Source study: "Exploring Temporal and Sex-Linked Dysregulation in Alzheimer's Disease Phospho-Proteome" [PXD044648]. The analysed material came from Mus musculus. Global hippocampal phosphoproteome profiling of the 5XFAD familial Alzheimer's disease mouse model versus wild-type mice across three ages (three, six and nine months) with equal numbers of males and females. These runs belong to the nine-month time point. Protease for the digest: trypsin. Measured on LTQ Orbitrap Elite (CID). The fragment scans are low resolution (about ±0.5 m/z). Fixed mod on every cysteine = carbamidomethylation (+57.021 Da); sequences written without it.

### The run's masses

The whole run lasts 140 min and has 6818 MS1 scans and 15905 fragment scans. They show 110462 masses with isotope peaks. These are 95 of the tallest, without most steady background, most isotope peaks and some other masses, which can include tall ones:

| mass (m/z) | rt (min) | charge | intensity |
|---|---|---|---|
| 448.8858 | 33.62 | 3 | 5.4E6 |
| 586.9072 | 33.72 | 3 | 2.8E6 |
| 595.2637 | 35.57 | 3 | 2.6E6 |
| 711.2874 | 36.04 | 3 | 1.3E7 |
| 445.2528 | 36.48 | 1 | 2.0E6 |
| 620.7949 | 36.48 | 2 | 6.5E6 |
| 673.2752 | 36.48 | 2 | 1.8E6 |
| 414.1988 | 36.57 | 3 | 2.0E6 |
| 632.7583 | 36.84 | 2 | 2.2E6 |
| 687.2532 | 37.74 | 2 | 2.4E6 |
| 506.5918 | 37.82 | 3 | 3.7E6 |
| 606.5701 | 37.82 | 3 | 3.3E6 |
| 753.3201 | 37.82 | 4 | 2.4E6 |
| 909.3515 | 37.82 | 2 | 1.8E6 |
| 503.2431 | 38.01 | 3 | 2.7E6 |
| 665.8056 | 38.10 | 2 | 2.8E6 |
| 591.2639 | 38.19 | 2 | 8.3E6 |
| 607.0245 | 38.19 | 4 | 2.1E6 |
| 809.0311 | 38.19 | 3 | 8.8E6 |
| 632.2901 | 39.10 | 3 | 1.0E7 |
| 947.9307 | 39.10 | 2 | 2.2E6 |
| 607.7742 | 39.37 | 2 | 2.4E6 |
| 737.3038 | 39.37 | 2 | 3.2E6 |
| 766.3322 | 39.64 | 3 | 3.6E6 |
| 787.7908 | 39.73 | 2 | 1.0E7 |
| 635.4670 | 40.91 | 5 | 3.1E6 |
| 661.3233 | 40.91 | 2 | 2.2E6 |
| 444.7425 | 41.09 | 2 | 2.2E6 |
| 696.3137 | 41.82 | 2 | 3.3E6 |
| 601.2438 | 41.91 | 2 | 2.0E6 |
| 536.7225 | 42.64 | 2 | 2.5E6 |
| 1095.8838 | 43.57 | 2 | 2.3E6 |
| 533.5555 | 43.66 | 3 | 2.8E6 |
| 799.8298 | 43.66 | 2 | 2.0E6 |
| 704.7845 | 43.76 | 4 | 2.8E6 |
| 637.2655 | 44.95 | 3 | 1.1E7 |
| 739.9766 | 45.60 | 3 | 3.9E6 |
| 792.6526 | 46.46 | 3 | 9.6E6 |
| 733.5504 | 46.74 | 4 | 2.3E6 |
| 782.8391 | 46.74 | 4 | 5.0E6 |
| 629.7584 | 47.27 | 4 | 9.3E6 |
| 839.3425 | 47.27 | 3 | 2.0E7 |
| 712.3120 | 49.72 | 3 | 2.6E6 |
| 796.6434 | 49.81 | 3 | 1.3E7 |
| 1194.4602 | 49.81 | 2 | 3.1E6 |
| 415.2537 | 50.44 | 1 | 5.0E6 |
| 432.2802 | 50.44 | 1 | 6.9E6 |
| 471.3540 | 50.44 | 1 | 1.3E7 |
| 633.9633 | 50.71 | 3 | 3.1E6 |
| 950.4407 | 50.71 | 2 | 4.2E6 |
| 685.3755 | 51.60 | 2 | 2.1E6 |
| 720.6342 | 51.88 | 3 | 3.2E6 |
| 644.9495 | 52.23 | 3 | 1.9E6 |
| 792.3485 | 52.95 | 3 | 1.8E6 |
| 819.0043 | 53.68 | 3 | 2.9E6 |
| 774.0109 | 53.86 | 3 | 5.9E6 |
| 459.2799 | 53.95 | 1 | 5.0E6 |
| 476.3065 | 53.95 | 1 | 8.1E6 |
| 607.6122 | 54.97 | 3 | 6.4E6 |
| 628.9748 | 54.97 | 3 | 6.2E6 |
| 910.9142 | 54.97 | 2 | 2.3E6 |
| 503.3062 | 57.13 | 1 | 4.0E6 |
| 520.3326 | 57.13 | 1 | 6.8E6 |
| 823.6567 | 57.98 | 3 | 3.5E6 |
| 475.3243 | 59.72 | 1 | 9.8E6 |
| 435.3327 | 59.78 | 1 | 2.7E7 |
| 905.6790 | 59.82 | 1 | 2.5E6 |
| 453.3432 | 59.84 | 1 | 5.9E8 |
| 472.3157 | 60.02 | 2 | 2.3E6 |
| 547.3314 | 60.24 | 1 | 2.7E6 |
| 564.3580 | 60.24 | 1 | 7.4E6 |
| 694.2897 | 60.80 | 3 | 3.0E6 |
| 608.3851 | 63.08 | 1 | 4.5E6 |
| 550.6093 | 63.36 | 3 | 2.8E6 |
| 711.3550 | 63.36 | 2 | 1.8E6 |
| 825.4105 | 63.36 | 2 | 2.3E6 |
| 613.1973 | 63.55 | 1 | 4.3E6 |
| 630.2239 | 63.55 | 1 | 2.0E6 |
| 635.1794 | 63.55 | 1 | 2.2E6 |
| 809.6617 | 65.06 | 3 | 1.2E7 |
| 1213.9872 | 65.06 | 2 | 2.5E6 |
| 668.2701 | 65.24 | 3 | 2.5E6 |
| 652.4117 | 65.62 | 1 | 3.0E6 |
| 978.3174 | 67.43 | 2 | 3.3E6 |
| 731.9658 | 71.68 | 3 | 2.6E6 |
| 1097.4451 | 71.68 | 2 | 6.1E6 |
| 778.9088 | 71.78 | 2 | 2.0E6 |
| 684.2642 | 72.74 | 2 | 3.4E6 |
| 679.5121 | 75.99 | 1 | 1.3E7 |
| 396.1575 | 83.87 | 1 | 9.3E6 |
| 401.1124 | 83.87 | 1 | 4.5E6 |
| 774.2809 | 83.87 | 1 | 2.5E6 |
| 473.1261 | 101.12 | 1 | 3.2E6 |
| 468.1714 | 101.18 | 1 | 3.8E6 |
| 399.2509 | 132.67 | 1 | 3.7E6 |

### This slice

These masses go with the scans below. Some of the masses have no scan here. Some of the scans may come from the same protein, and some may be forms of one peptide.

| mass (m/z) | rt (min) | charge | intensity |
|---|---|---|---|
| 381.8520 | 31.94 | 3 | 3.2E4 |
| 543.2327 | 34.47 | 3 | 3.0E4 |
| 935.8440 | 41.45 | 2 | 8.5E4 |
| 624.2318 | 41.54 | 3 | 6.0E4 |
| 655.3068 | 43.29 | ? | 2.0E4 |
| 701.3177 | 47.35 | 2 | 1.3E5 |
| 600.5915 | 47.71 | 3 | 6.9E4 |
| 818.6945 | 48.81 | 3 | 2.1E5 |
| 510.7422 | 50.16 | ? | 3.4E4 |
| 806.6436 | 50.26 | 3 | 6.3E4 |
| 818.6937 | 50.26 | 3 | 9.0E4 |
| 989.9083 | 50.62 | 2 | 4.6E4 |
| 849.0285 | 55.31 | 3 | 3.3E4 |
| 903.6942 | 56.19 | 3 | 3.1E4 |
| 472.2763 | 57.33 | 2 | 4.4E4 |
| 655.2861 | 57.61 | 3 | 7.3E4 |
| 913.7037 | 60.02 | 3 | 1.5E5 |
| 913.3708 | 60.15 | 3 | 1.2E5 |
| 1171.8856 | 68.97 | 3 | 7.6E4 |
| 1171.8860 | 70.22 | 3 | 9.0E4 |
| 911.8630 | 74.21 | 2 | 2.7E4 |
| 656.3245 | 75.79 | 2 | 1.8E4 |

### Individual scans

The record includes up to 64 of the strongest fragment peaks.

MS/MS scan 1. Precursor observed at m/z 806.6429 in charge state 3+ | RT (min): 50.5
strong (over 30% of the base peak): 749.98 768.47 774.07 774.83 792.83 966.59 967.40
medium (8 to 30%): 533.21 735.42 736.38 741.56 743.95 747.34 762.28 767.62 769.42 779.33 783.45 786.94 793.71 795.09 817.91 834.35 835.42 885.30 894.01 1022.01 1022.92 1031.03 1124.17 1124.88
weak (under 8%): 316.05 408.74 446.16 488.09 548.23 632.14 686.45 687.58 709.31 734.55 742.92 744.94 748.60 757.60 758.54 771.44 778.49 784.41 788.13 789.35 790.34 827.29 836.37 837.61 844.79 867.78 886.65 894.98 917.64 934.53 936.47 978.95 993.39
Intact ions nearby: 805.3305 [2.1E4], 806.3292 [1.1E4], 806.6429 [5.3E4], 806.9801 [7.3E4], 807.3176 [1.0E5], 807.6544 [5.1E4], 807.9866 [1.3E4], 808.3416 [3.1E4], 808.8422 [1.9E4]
Ion assignments: 774.07 precursor-H3PO4³⁺; 792.83 b14²⁺; 834.35 y8; 743.95 b14-H3PO4²⁺ or y14-H2O²⁺; 533.21 y5; 747.34 y7; 894.01 b16²⁺; 548.23 b5; 709.31 y13²⁺; 408.74 b8-H3PO4²⁺; 446.16 y4; 844.79 b16-H3PO4²⁺
Best hit: SCDNAS[Phospho]AKSSDS[Phospho]DVSDVSAISR, speculative; else SCDNAS[Phospho]AKSS[Phospho]DSDVSDVSAISR, speculative; else SCDNAS[Phospho]AKS[Phospho]SDSDVSDVSAISR, speculative; else S[Phospho]CDNASAKSSDS[Phospho]DVSDVSAISR, speculative

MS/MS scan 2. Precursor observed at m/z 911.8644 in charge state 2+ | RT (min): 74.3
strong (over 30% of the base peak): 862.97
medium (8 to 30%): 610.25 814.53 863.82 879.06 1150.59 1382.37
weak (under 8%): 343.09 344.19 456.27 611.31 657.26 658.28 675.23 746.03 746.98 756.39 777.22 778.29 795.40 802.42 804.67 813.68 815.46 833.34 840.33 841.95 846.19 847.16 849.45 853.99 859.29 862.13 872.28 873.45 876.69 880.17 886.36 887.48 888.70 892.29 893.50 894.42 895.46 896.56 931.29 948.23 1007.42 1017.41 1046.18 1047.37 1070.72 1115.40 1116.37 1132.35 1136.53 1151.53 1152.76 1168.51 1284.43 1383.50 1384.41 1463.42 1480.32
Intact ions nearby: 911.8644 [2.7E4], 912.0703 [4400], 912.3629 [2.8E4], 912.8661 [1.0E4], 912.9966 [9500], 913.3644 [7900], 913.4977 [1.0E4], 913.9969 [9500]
Ion assignments: 862.97 precursor-H3PO4²⁺; 610.25 y6; 1382.37 b13-H3PO4; 343.09 y3; 777.22 y7; 892.29 y8; 1383.50 b13-H3PO4 isotope; 611.31 y6 isotope; 1480.32 b13; 833.34 b8-H3PO4; 778.29 y7 isotope; 948.23 b9-H3PO4; 1046.18 b9; 456.27 y4; 931.29 b8
Best hit: FS[Phospho]IGSDEDDS[Phospho]PGLPVK, tentative; else FSIGS[Phospho]DEDDS[Phospho]PGLPVK, tentative

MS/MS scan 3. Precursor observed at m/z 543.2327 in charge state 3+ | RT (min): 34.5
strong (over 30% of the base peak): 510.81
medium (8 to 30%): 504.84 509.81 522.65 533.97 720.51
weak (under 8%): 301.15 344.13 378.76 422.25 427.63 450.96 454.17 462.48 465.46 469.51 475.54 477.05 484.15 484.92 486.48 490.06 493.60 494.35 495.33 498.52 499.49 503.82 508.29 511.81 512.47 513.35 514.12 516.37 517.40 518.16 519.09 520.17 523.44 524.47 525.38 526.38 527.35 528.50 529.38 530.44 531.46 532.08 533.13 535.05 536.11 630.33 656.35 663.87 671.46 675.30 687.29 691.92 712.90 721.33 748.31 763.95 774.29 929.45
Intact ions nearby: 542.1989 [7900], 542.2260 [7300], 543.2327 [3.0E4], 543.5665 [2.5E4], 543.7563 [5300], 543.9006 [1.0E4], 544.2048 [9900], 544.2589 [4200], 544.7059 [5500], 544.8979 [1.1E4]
Ion assignments: 510.81 precursor-H3PO4³⁺; 720.51 y13²⁺; 509.81 y14³⁺; 712.90 b13²⁺; 427.63 y7²⁺; 687.29 y6
Best hit: TSGAKDDVS[Phospho]PEEQGK, firm

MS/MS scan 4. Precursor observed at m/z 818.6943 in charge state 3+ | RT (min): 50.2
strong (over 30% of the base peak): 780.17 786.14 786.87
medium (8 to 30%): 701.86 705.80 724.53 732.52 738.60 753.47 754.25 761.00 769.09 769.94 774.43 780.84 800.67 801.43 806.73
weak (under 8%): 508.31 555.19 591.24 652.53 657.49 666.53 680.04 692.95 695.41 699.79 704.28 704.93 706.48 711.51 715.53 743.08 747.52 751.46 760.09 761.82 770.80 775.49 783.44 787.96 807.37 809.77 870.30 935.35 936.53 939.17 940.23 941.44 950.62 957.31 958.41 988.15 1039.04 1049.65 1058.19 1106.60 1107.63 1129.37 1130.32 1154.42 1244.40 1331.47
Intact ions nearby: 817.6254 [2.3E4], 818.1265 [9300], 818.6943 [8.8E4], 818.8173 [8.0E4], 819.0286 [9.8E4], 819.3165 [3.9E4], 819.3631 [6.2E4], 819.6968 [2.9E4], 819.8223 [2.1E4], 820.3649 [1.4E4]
Ion assignments: 786.14 precursor-H3PO4³⁺; 738.60 y20³⁺; 769.09 y14-H3PO4²⁺; 870.30 y7; 939.17 y18-H3PO4²⁺; 711.51 y13-H3PO4²⁺; 935.35 b9; 783.44 y6; 1058.19 y20-H3PO4²⁺; 988.15 y18²⁺; 695.41 b14-H3PO4²⁺; 555.19 y4
Best hit: LQHTGPADDGATRS[Phospho]PSIDS[Phospho]IQK, fair; else LQHTGPADDGATRS[Phospho]PS[Phospho]IDSIQK, speculative; else LQHTGPADDGAT[Phospho]RSPSIDS[Phospho]IQK, speculative; else LQHTGPADDGATRSPS[Phospho]IDS[Phospho]IQK, speculative

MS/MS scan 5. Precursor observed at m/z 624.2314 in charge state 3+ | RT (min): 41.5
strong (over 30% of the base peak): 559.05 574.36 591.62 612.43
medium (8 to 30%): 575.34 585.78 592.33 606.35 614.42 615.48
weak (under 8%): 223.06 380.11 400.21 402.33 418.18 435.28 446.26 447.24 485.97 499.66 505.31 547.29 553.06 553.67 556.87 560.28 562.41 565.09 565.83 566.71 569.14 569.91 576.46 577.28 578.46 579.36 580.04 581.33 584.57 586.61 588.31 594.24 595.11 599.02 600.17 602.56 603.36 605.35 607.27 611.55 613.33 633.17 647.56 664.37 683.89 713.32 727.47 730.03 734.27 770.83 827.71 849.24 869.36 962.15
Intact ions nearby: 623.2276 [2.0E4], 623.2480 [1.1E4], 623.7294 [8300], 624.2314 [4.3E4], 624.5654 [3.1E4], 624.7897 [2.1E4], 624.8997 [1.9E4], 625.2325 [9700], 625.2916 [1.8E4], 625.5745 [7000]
Ion assignments: 591.62 precursor-H3PO4³⁺; 574.36 b10-H2O²⁺; 606.35 b6; 683.89 y11²⁺; 446.26 y4; 599.02 b11-H3PO4²⁺; 569.14 y9²⁺; 770.83 y13²⁺; 607.27 b6 isotope; 727.47 y12²⁺; 577.28 y5; 447.24 y4 isotope; 578.46 y5 isotope
Best hit: SENSSTQS[Phospho]S[Phospho]PEMPTTK, firm

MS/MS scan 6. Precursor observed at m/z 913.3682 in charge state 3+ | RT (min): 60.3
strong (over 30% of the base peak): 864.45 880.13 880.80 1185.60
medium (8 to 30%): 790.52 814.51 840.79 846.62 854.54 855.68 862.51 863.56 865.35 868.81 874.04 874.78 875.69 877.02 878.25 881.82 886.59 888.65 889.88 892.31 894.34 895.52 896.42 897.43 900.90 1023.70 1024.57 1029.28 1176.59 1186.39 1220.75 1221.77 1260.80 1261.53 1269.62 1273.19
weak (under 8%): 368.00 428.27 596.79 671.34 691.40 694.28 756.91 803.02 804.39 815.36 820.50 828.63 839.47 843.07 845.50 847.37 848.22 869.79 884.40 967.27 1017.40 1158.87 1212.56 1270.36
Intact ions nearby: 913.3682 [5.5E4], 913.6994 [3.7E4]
Ion assignments: 880.80 precursor-H3PO4³⁺; 1185.60 y20²⁺; 1269.62 y22²⁺; 862.51 y8; 1029.28 y9; 1273.19 b23-H2O²⁺; 1023.70 y17²⁺; 1220.75 y22-H3PO4²⁺ or y21²⁺; 1176.59 y20-H2O²⁺; 368.00 b4; 804.39 b8; 967.27 y16²⁺; 691.40 b7; 596.79 y10²⁺; 845.50 y8-NH3
Best hit: AQPAPPELNS[Phospho]ESEDYS[Phospho]PSSSETVR via the M+1 peak, speculative; else AQPAPPELNSES[Phospho]EDYS[Phospho]PSSSETVR via the M+1 peak, speculative; else AQPAPPELNSESEDY[Phospho]S[Phospho]PSSSETVR via the M+1 peak, speculative; else AQPAPPELNSESEDYS[Phospho]PSSS[Phospho]ETVR via the M+1 peak, speculative

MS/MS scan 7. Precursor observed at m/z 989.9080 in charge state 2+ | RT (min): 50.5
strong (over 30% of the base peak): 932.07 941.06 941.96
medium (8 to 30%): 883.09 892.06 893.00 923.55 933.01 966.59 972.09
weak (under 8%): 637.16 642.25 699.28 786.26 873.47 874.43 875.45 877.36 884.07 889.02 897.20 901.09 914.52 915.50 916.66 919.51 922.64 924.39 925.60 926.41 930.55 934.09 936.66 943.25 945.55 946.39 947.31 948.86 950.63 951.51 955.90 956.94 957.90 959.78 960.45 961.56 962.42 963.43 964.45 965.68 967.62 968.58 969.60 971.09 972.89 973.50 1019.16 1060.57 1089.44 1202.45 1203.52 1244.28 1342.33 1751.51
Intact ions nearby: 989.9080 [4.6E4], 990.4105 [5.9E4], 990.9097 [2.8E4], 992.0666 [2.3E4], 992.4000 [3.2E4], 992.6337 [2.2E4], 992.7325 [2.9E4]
Ion assignments: 941.06 precursor-H3PO4²⁺; 960.45 y9; 961.56 y9 isotope; 699.28 y6; 873.47 y8; 642.25 y5; 1751.51 y15; 1019.16 b8; 786.26 y7
Best hit: RAS[Phospho]QSS[Phospho]LESSSGPPCIR, tentative; else RASQS[Phospho]S[Phospho]LESSSGPPCIR, speculative; else RAS[Phospho]QS[Phospho]SLESSSGPPCIR, speculative

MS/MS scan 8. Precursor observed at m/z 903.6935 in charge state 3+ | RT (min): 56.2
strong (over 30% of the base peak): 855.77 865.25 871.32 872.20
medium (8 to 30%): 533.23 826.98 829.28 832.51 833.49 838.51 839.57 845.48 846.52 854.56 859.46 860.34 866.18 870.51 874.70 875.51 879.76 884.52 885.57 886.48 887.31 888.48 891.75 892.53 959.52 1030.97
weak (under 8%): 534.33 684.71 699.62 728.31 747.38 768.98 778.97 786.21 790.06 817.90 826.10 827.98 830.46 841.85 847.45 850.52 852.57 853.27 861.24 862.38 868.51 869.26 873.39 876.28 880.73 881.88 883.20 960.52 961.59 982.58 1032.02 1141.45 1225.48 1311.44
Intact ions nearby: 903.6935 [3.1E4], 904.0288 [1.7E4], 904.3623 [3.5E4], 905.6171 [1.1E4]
Ion assignments: 871.32 precursor-H3PO4³⁺; 826.98 b16-H3PO4²⁺; 875.51 b17-H3PO4²⁺; 959.52 y9; 845.48 y8-NH3; 884.52 y17-H3PO4²⁺; 533.23 y5; 1311.44 b12; 960.52 y9 isotope; 862.38 y8; 728.31 b14²⁺; 747.38 y7; 1141.45 y21²⁺; 684.71 b13²⁺
Best hit: RDGVEDGDS[Phospho]QGDGSS[Phospho]QPDTISIASR, tentative; else RDGVEDGDS[Phospho]QGDGS[Phospho]SQPDTISIASR, speculative; else RDGVEDGDSQGDGS[Phospho]S[Phospho]QPDTISIASR, speculative

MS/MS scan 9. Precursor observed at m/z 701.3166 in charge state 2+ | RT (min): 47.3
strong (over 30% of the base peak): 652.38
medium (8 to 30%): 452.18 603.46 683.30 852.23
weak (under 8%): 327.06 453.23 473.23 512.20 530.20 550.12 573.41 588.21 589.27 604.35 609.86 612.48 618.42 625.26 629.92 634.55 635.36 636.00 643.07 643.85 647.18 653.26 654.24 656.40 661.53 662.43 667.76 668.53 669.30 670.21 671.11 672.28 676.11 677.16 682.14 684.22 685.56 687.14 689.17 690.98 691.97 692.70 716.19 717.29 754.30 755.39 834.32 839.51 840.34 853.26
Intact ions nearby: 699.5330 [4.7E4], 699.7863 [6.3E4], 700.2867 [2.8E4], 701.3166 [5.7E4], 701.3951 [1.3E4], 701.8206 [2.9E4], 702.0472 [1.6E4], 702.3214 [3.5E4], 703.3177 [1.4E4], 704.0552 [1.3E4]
Ion assignments: 652.38 precursor-H3PO4²⁺; 452.18 b4-H3PO4; 852.23 y7; 588.21 y5; 716.19 b6-H3PO4; 853.26 y7 isotope; 550.12 b4; 453.23 b4-H3PO4 isotope; 754.30 y7-H3PO4; 589.27 y5 isotope; 717.29 b6-H3PO4 isotope
Best hit: LRLS[Phospho]PS[Phospho]PTSQR, tentative; else LRLS[Phospho]PSPTS[Phospho]QR, speculative; else LRLS[Phospho]PSPT[Phospho]SQR, speculative

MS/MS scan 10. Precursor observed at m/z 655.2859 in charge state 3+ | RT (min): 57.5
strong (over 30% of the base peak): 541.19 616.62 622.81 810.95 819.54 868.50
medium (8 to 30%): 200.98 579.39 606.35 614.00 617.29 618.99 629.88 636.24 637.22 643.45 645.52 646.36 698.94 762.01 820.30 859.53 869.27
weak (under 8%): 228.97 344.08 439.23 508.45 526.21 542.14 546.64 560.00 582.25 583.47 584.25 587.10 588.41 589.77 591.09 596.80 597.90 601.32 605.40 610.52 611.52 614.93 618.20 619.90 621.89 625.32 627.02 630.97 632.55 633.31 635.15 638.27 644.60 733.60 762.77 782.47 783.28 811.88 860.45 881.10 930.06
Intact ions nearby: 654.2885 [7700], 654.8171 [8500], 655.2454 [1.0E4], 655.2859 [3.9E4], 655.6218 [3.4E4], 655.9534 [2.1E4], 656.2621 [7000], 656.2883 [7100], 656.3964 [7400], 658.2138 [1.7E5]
Ion assignments: 868.50 y16²⁺; 622.81 precursor-H3PO4³⁺; 541.19 y15³⁺; 819.54 y16-H3PO4²⁺; 810.95 y15²⁺; 617.29 y12²⁺ or y17³⁺; 762.01 y15-H3PO4²⁺; 579.39 y16³⁺; 859.53 y16-H2O²⁺ or y9-H2O; 200.98 a2 or b4²⁺; 698.94 y13²⁺; 782.47 y14²⁺; 582.25 y6; 228.97 b2; 733.60 y14-H3PO4²⁺; 344.08 b3; 560.00 y11²⁺
Best hit: DLDGS[Phospho]YDQLTGHPPGPSK, good

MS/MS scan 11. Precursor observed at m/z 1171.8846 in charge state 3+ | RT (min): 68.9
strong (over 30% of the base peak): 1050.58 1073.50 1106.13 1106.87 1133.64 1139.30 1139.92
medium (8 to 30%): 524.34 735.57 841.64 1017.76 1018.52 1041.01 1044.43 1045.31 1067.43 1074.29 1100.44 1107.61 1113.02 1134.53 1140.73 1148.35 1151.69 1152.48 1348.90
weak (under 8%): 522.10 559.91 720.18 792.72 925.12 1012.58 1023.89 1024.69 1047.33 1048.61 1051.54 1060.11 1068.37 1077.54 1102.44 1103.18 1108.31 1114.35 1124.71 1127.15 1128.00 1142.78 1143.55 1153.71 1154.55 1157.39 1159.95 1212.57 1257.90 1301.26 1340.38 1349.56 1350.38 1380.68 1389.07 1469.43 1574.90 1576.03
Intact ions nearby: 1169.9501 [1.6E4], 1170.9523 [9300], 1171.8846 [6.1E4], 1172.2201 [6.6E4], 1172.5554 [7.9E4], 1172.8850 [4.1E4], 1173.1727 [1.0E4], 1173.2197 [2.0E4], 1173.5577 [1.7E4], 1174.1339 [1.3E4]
Ion assignments: no ion series assigned
Best hit: none found

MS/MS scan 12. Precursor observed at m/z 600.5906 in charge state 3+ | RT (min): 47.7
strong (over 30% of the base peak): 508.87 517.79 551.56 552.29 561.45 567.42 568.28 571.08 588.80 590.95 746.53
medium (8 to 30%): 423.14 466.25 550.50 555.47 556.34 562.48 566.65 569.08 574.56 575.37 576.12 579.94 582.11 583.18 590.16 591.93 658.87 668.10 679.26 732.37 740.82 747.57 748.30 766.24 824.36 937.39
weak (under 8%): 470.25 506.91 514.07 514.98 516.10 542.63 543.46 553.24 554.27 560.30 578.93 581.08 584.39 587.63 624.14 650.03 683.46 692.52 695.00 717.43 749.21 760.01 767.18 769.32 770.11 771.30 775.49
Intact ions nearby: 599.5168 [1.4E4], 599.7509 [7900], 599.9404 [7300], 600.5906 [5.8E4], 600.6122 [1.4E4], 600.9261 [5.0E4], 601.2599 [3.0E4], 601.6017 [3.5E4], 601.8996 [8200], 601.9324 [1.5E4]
Ion assignments: 517.79 y10²⁺; 561.45 y11²⁺; 766.24 b7; 466.25 y4; 575.37 b12-H3PO4²⁺; 658.87 b13-H2O²⁺; 679.26 b6; 732.37 b14-H2O²⁺; 748.30 b7-H2O; 937.39 y9; 692.52 b14-H3PO4²⁺; 769.32 y7; 767.18 b7 isotope
Best hit: QGS[Phospho]PTQSPPADTSFGSR, fair; else QGSPTQS[Phospho]PPADTSFGSR, speculative; else QGSPT[Phospho]QSPPADTSFGSR, speculative

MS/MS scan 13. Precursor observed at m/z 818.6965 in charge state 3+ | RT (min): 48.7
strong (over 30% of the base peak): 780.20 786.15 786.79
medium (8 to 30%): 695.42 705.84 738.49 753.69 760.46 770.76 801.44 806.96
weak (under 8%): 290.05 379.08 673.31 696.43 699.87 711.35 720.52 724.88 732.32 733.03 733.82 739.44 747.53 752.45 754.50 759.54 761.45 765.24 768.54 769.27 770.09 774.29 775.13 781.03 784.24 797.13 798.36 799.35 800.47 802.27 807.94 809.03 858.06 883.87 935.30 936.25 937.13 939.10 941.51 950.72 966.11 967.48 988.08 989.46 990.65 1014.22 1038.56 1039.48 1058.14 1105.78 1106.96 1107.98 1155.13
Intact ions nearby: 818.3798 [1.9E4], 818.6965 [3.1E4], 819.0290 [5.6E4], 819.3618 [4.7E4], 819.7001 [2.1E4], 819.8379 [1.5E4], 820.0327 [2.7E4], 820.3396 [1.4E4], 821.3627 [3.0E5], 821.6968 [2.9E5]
Ion assignments: 786.15 precursor-H3PO4³⁺; 738.49 y20³⁺; 705.84 y20-H3PO4³⁺; 760.46 y13²⁺; 695.42 b14-H3PO4²⁺; 1106.96 y20²⁺; 988.08 y18²⁺; 989.46 y19-H3PO4²⁺; 1038.56 y19²⁺; 711.35 y13-H3PO4²⁺; 935.30 b9; 967.48 y8; 883.87 b17-H3PO4²⁺; 939.10 y18-H3PO4²⁺; 1058.14 y20-H3PO4²⁺; 941.51 b18-H3PO4²⁺; 1105.78 b21-H3PO4²⁺; 936.25 b9 isotope; 379.08 b3
Best hit: LQHTGPADDGATRS[Phospho]PS[Phospho]IDSIQK, fair; else LQHTGPADDGAT[Phospho]RSPS[Phospho]IDSIQK, speculative; else LQHTGPADDGAT[Phospho]RS[Phospho]PSIDSIQK, speculative

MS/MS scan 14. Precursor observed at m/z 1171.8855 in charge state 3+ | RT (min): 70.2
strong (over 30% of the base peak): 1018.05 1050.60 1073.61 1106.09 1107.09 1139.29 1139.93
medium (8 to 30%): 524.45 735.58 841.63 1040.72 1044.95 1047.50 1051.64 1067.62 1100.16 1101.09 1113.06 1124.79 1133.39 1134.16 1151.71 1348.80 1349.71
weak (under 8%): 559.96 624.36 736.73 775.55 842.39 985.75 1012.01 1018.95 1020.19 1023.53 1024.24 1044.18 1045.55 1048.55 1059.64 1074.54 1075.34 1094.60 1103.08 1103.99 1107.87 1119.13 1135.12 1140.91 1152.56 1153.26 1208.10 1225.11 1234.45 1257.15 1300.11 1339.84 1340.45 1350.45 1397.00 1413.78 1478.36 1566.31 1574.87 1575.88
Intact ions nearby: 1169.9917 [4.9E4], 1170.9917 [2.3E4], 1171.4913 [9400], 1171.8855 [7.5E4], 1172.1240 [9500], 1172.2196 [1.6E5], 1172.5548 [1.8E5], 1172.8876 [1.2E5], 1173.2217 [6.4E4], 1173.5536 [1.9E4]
Ion assignments: no ion series assigned
Best hit: none found

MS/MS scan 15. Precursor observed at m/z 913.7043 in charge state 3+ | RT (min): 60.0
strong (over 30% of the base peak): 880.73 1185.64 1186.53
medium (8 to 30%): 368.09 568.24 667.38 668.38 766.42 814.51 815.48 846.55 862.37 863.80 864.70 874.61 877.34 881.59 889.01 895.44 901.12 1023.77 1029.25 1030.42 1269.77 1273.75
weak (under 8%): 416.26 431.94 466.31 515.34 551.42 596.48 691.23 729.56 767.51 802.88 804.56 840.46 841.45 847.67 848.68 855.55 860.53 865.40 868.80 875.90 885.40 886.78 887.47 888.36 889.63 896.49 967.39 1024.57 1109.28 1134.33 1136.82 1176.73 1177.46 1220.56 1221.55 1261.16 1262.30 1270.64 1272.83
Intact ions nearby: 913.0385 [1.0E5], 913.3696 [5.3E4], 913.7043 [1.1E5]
Ion assignments: 880.73 precursor-H3PO4³⁺; 1185.64 y20²⁺; 1029.25 y9; 862.37 y8; 368.09 b4; 1269.77 y22²⁺; 1023.77 y17²⁺; 1134.33 b11; 691.23 b7; 466.31 y9-H3PO4²⁺; 967.39 y16²⁺; 1220.56 y22-H3PO4²⁺
Best hit: AQPAPPELNSES[Phospho]EDYS[Phospho]PSSSETVR via the M+2 peak, tentative; else AQPAPPELNS[Phospho]ESEDYS[Phospho]PSSSETVR via the M+2 peak, speculative; else AQPAPPELNSESEDY[Phospho]S[Phospho]PSSSETVR via the M+2 peak, speculative

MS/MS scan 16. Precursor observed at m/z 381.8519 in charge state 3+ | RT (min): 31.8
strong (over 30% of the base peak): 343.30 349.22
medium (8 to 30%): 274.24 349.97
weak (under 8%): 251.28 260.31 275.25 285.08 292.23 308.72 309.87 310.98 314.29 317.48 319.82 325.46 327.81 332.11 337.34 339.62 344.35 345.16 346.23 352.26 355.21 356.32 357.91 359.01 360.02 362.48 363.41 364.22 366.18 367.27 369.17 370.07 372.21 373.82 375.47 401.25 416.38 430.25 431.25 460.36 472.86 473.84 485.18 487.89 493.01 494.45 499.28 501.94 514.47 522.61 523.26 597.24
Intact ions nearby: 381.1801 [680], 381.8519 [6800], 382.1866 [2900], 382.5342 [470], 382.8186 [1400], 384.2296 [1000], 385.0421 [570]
Ion assignments: 349.22 precursor-H3PO4³⁺; 343.30 y3; 274.24 b5²⁺; 473.84 y9-H3PO4²⁺; 308.72 b6-H3PO4²⁺; 352.26 b7-H3PO4²⁺; 430.25 y4; 499.28 y5-H3PO4; 367.27 y7-H3PO4²⁺; 431.25 y4 isotope
Best hit: VGRPHS[Phospho]SPAR, fair; else VGRPHSS[Phospho]PAR, speculative

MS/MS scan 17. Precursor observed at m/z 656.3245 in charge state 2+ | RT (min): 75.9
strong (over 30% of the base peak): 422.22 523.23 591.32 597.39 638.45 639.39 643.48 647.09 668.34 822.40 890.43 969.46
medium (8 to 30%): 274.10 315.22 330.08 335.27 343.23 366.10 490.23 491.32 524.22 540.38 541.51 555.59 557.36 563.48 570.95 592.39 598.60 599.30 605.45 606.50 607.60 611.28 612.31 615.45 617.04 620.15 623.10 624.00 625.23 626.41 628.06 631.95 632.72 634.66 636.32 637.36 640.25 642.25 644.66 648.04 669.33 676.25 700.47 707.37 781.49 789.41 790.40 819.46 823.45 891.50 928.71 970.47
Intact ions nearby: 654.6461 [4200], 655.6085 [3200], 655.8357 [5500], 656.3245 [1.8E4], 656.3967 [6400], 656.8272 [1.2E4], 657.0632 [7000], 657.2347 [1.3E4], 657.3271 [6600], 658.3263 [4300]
Ion assignments: 822.40 y8; 647.09 precursor-H2O²⁺; 523.23 y5; 969.46 y9; 422.22 y4; 890.43 b9; 636.32 y6; 823.45 y8 isotope; 789.41 b8; 490.23 b5; 970.47 y9 isotope; 315.22 a4; 524.22 y5 isotope; 343.23 b4; 891.50 b9 isotope; 707.37 y7; 599.30 y11²⁺; 790.40 b8 isotope; 335.27 y3; 676.25 b7
Best hit: GGDLFDAITSTSK, good; else GGDLFDAITSSTK, speculative

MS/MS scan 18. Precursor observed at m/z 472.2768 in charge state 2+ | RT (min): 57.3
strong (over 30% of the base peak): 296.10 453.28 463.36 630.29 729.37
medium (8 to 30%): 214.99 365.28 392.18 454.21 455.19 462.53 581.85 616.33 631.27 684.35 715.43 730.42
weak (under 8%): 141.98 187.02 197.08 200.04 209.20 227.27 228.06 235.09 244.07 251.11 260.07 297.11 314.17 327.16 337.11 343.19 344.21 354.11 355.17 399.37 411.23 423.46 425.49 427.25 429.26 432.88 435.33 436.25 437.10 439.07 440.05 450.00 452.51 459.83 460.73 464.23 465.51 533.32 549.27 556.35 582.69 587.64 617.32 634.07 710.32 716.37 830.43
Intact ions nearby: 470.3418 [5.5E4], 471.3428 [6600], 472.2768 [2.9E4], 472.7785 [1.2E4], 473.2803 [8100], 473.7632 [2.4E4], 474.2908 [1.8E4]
Ion assignments: 630.29 y6; 463.36 precursor-H2O²⁺; 296.10 b3-H2O; 729.37 y7; 631.27 y6 isotope; 365.28 y7²⁺; 730.42 y7 isotope; 214.99 b2; 684.35 b7; 260.07 y2; 197.08 b2-H2O; 187.02 a2; 314.17 b3; 429.26 y4-NH3; 830.43 y8; 533.32 y5; 411.23 b4
Best hit: LTVPSADLK, good

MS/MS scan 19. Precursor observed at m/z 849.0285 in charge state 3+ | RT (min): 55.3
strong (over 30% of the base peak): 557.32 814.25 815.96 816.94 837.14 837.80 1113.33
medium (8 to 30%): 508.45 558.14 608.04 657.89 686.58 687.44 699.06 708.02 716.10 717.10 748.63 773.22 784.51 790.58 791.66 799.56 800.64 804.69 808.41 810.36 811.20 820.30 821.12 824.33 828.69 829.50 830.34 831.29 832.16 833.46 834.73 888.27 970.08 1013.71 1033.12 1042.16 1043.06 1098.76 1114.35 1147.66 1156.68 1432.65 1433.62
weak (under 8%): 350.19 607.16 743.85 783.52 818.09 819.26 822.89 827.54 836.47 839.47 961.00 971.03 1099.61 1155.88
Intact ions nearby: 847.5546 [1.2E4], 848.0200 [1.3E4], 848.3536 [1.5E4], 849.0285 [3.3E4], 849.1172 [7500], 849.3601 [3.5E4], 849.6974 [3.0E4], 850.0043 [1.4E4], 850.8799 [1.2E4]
Ion assignments: 557.32 y10²⁺; 1113.33 y10; 815.96 precursor-H3PO4³⁺; 970.08 y18²⁺; 1042.16 y20²⁺; 708.02 b14-H2O²⁺; 1432.65 b14; 1114.35 y10 isotope; 831.29 y7; 717.10 b14²⁺; 829.50 b16²⁺; 888.27 y8; 1433.62 b14 isotope; 1098.76 y21²⁺; 716.10 y6; 820.30 y23³⁺ or b16-H2O²⁺; 1033.12 y20-H2O²⁺; 1013.71 y19²⁺; 607.16 b6; 1155.88 y22²⁺; 350.19 b3; 961.00 y18-H2O²⁺
Best hit: SFDLGSPKPGDETTPQGDSADEKS[Phospho], tentative; else SFDLGSPKPGDETTPQGDS[Phospho]ADEKS, tentative

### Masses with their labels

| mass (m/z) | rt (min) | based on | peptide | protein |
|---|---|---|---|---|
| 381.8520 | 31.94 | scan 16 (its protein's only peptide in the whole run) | VGRPHS[Phospho]SPAR (site uncertain) | Tcp11l1 (rests on one peptide) |
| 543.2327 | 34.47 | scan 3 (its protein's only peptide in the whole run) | TSGAKDDVS[Phospho]PEEQGK | Palm3 (rests on one peptide) |
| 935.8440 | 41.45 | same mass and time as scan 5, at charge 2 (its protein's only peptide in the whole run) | SENSSTQS[Phospho]S[Phospho]PEMPTTK | Rap1gap (rests on one peptide) |
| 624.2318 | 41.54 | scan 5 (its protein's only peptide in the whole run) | SENSSTQS[Phospho]S[Phospho]PEMPTTK | Rap1gap (rests on one peptide) |
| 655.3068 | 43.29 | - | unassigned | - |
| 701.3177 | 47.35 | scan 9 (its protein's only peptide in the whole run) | LRLS[Phospho]PS[Phospho]PTSQR (site uncertain) | Lmna (rests on one peptide) |
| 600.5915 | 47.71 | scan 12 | QGS[Phospho]PTQSPPADTSFGSR (site uncertain) | Rims1 |
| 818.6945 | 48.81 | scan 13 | LQHTGPADDGATRS[Phospho]PS[Phospho]IDSIQK (site uncertain) | Pkp4 |
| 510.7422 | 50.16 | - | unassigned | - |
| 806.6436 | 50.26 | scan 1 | SCDNAS[Phospho]AKSSDS[Phospho]DVSDVSAISR (only a guess) | Rims1, if the peptide is right |
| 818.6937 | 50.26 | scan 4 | LQHTGPADDGATRS[Phospho]PSIDS[Phospho]IQK (site uncertain) | Pkp4 |
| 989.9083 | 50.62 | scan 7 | RAS[Phospho]QSS[Phospho]LESSSGPPCIR (site uncertain) | Rims1 |
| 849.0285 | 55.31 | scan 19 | SFDLGSPKPGDETTPQGDSADEKS[Phospho] (site uncertain) | Kalrn |
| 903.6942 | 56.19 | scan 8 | RDGVEDGDS[Phospho]QGDGSS[Phospho]QPDTISIASR (site uncertain) | Kalrn |
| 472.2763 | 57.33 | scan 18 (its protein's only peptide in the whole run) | LTVPSADLK | Slc6a11 (rests on one peptide) |
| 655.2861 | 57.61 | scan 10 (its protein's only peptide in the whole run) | DLDGS[Phospho]YDQLTGHPPGPSK | Kcnip2 (rests on one peptide) |
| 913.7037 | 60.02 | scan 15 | AQPAPPELNSES[Phospho]EDYS[Phospho]PSSSETVR via the M+2 peak (only a guess) | Dclk1, if the peptide is right |
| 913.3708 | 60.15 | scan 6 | AQPAPPELNS[Phospho]ESEDYS[Phospho]PSSSETVR via the M+1 peak (only a guess) | Dclk1, if the peptide is right |
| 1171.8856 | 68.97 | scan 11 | unassigned | - |
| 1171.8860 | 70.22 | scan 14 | unassigned | - |
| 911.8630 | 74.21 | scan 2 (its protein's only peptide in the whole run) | FS[Phospho]IGSDEDDS[Phospho]PGLPVK (site uncertain) | Slc4a3 (rests on one peptide) |
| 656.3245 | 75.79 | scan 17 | GGDLFDAITSTSK | Dclk1 |

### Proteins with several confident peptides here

- Scans 7 and 12: 2 peptides of Regulating synaptic membrane exocytosis protein 1 (Rims1, Q99NE5). These scans cover residues 1021-1037 and 1446-1462 of its 1463 residues. Scan 1 may belong here too.
- Scans 8 and 19: 2 peptides of Kalirin (Kalrn, A2CG49). These scans cover residues 1582-1606 and 1771-1794 of its 2964 residues.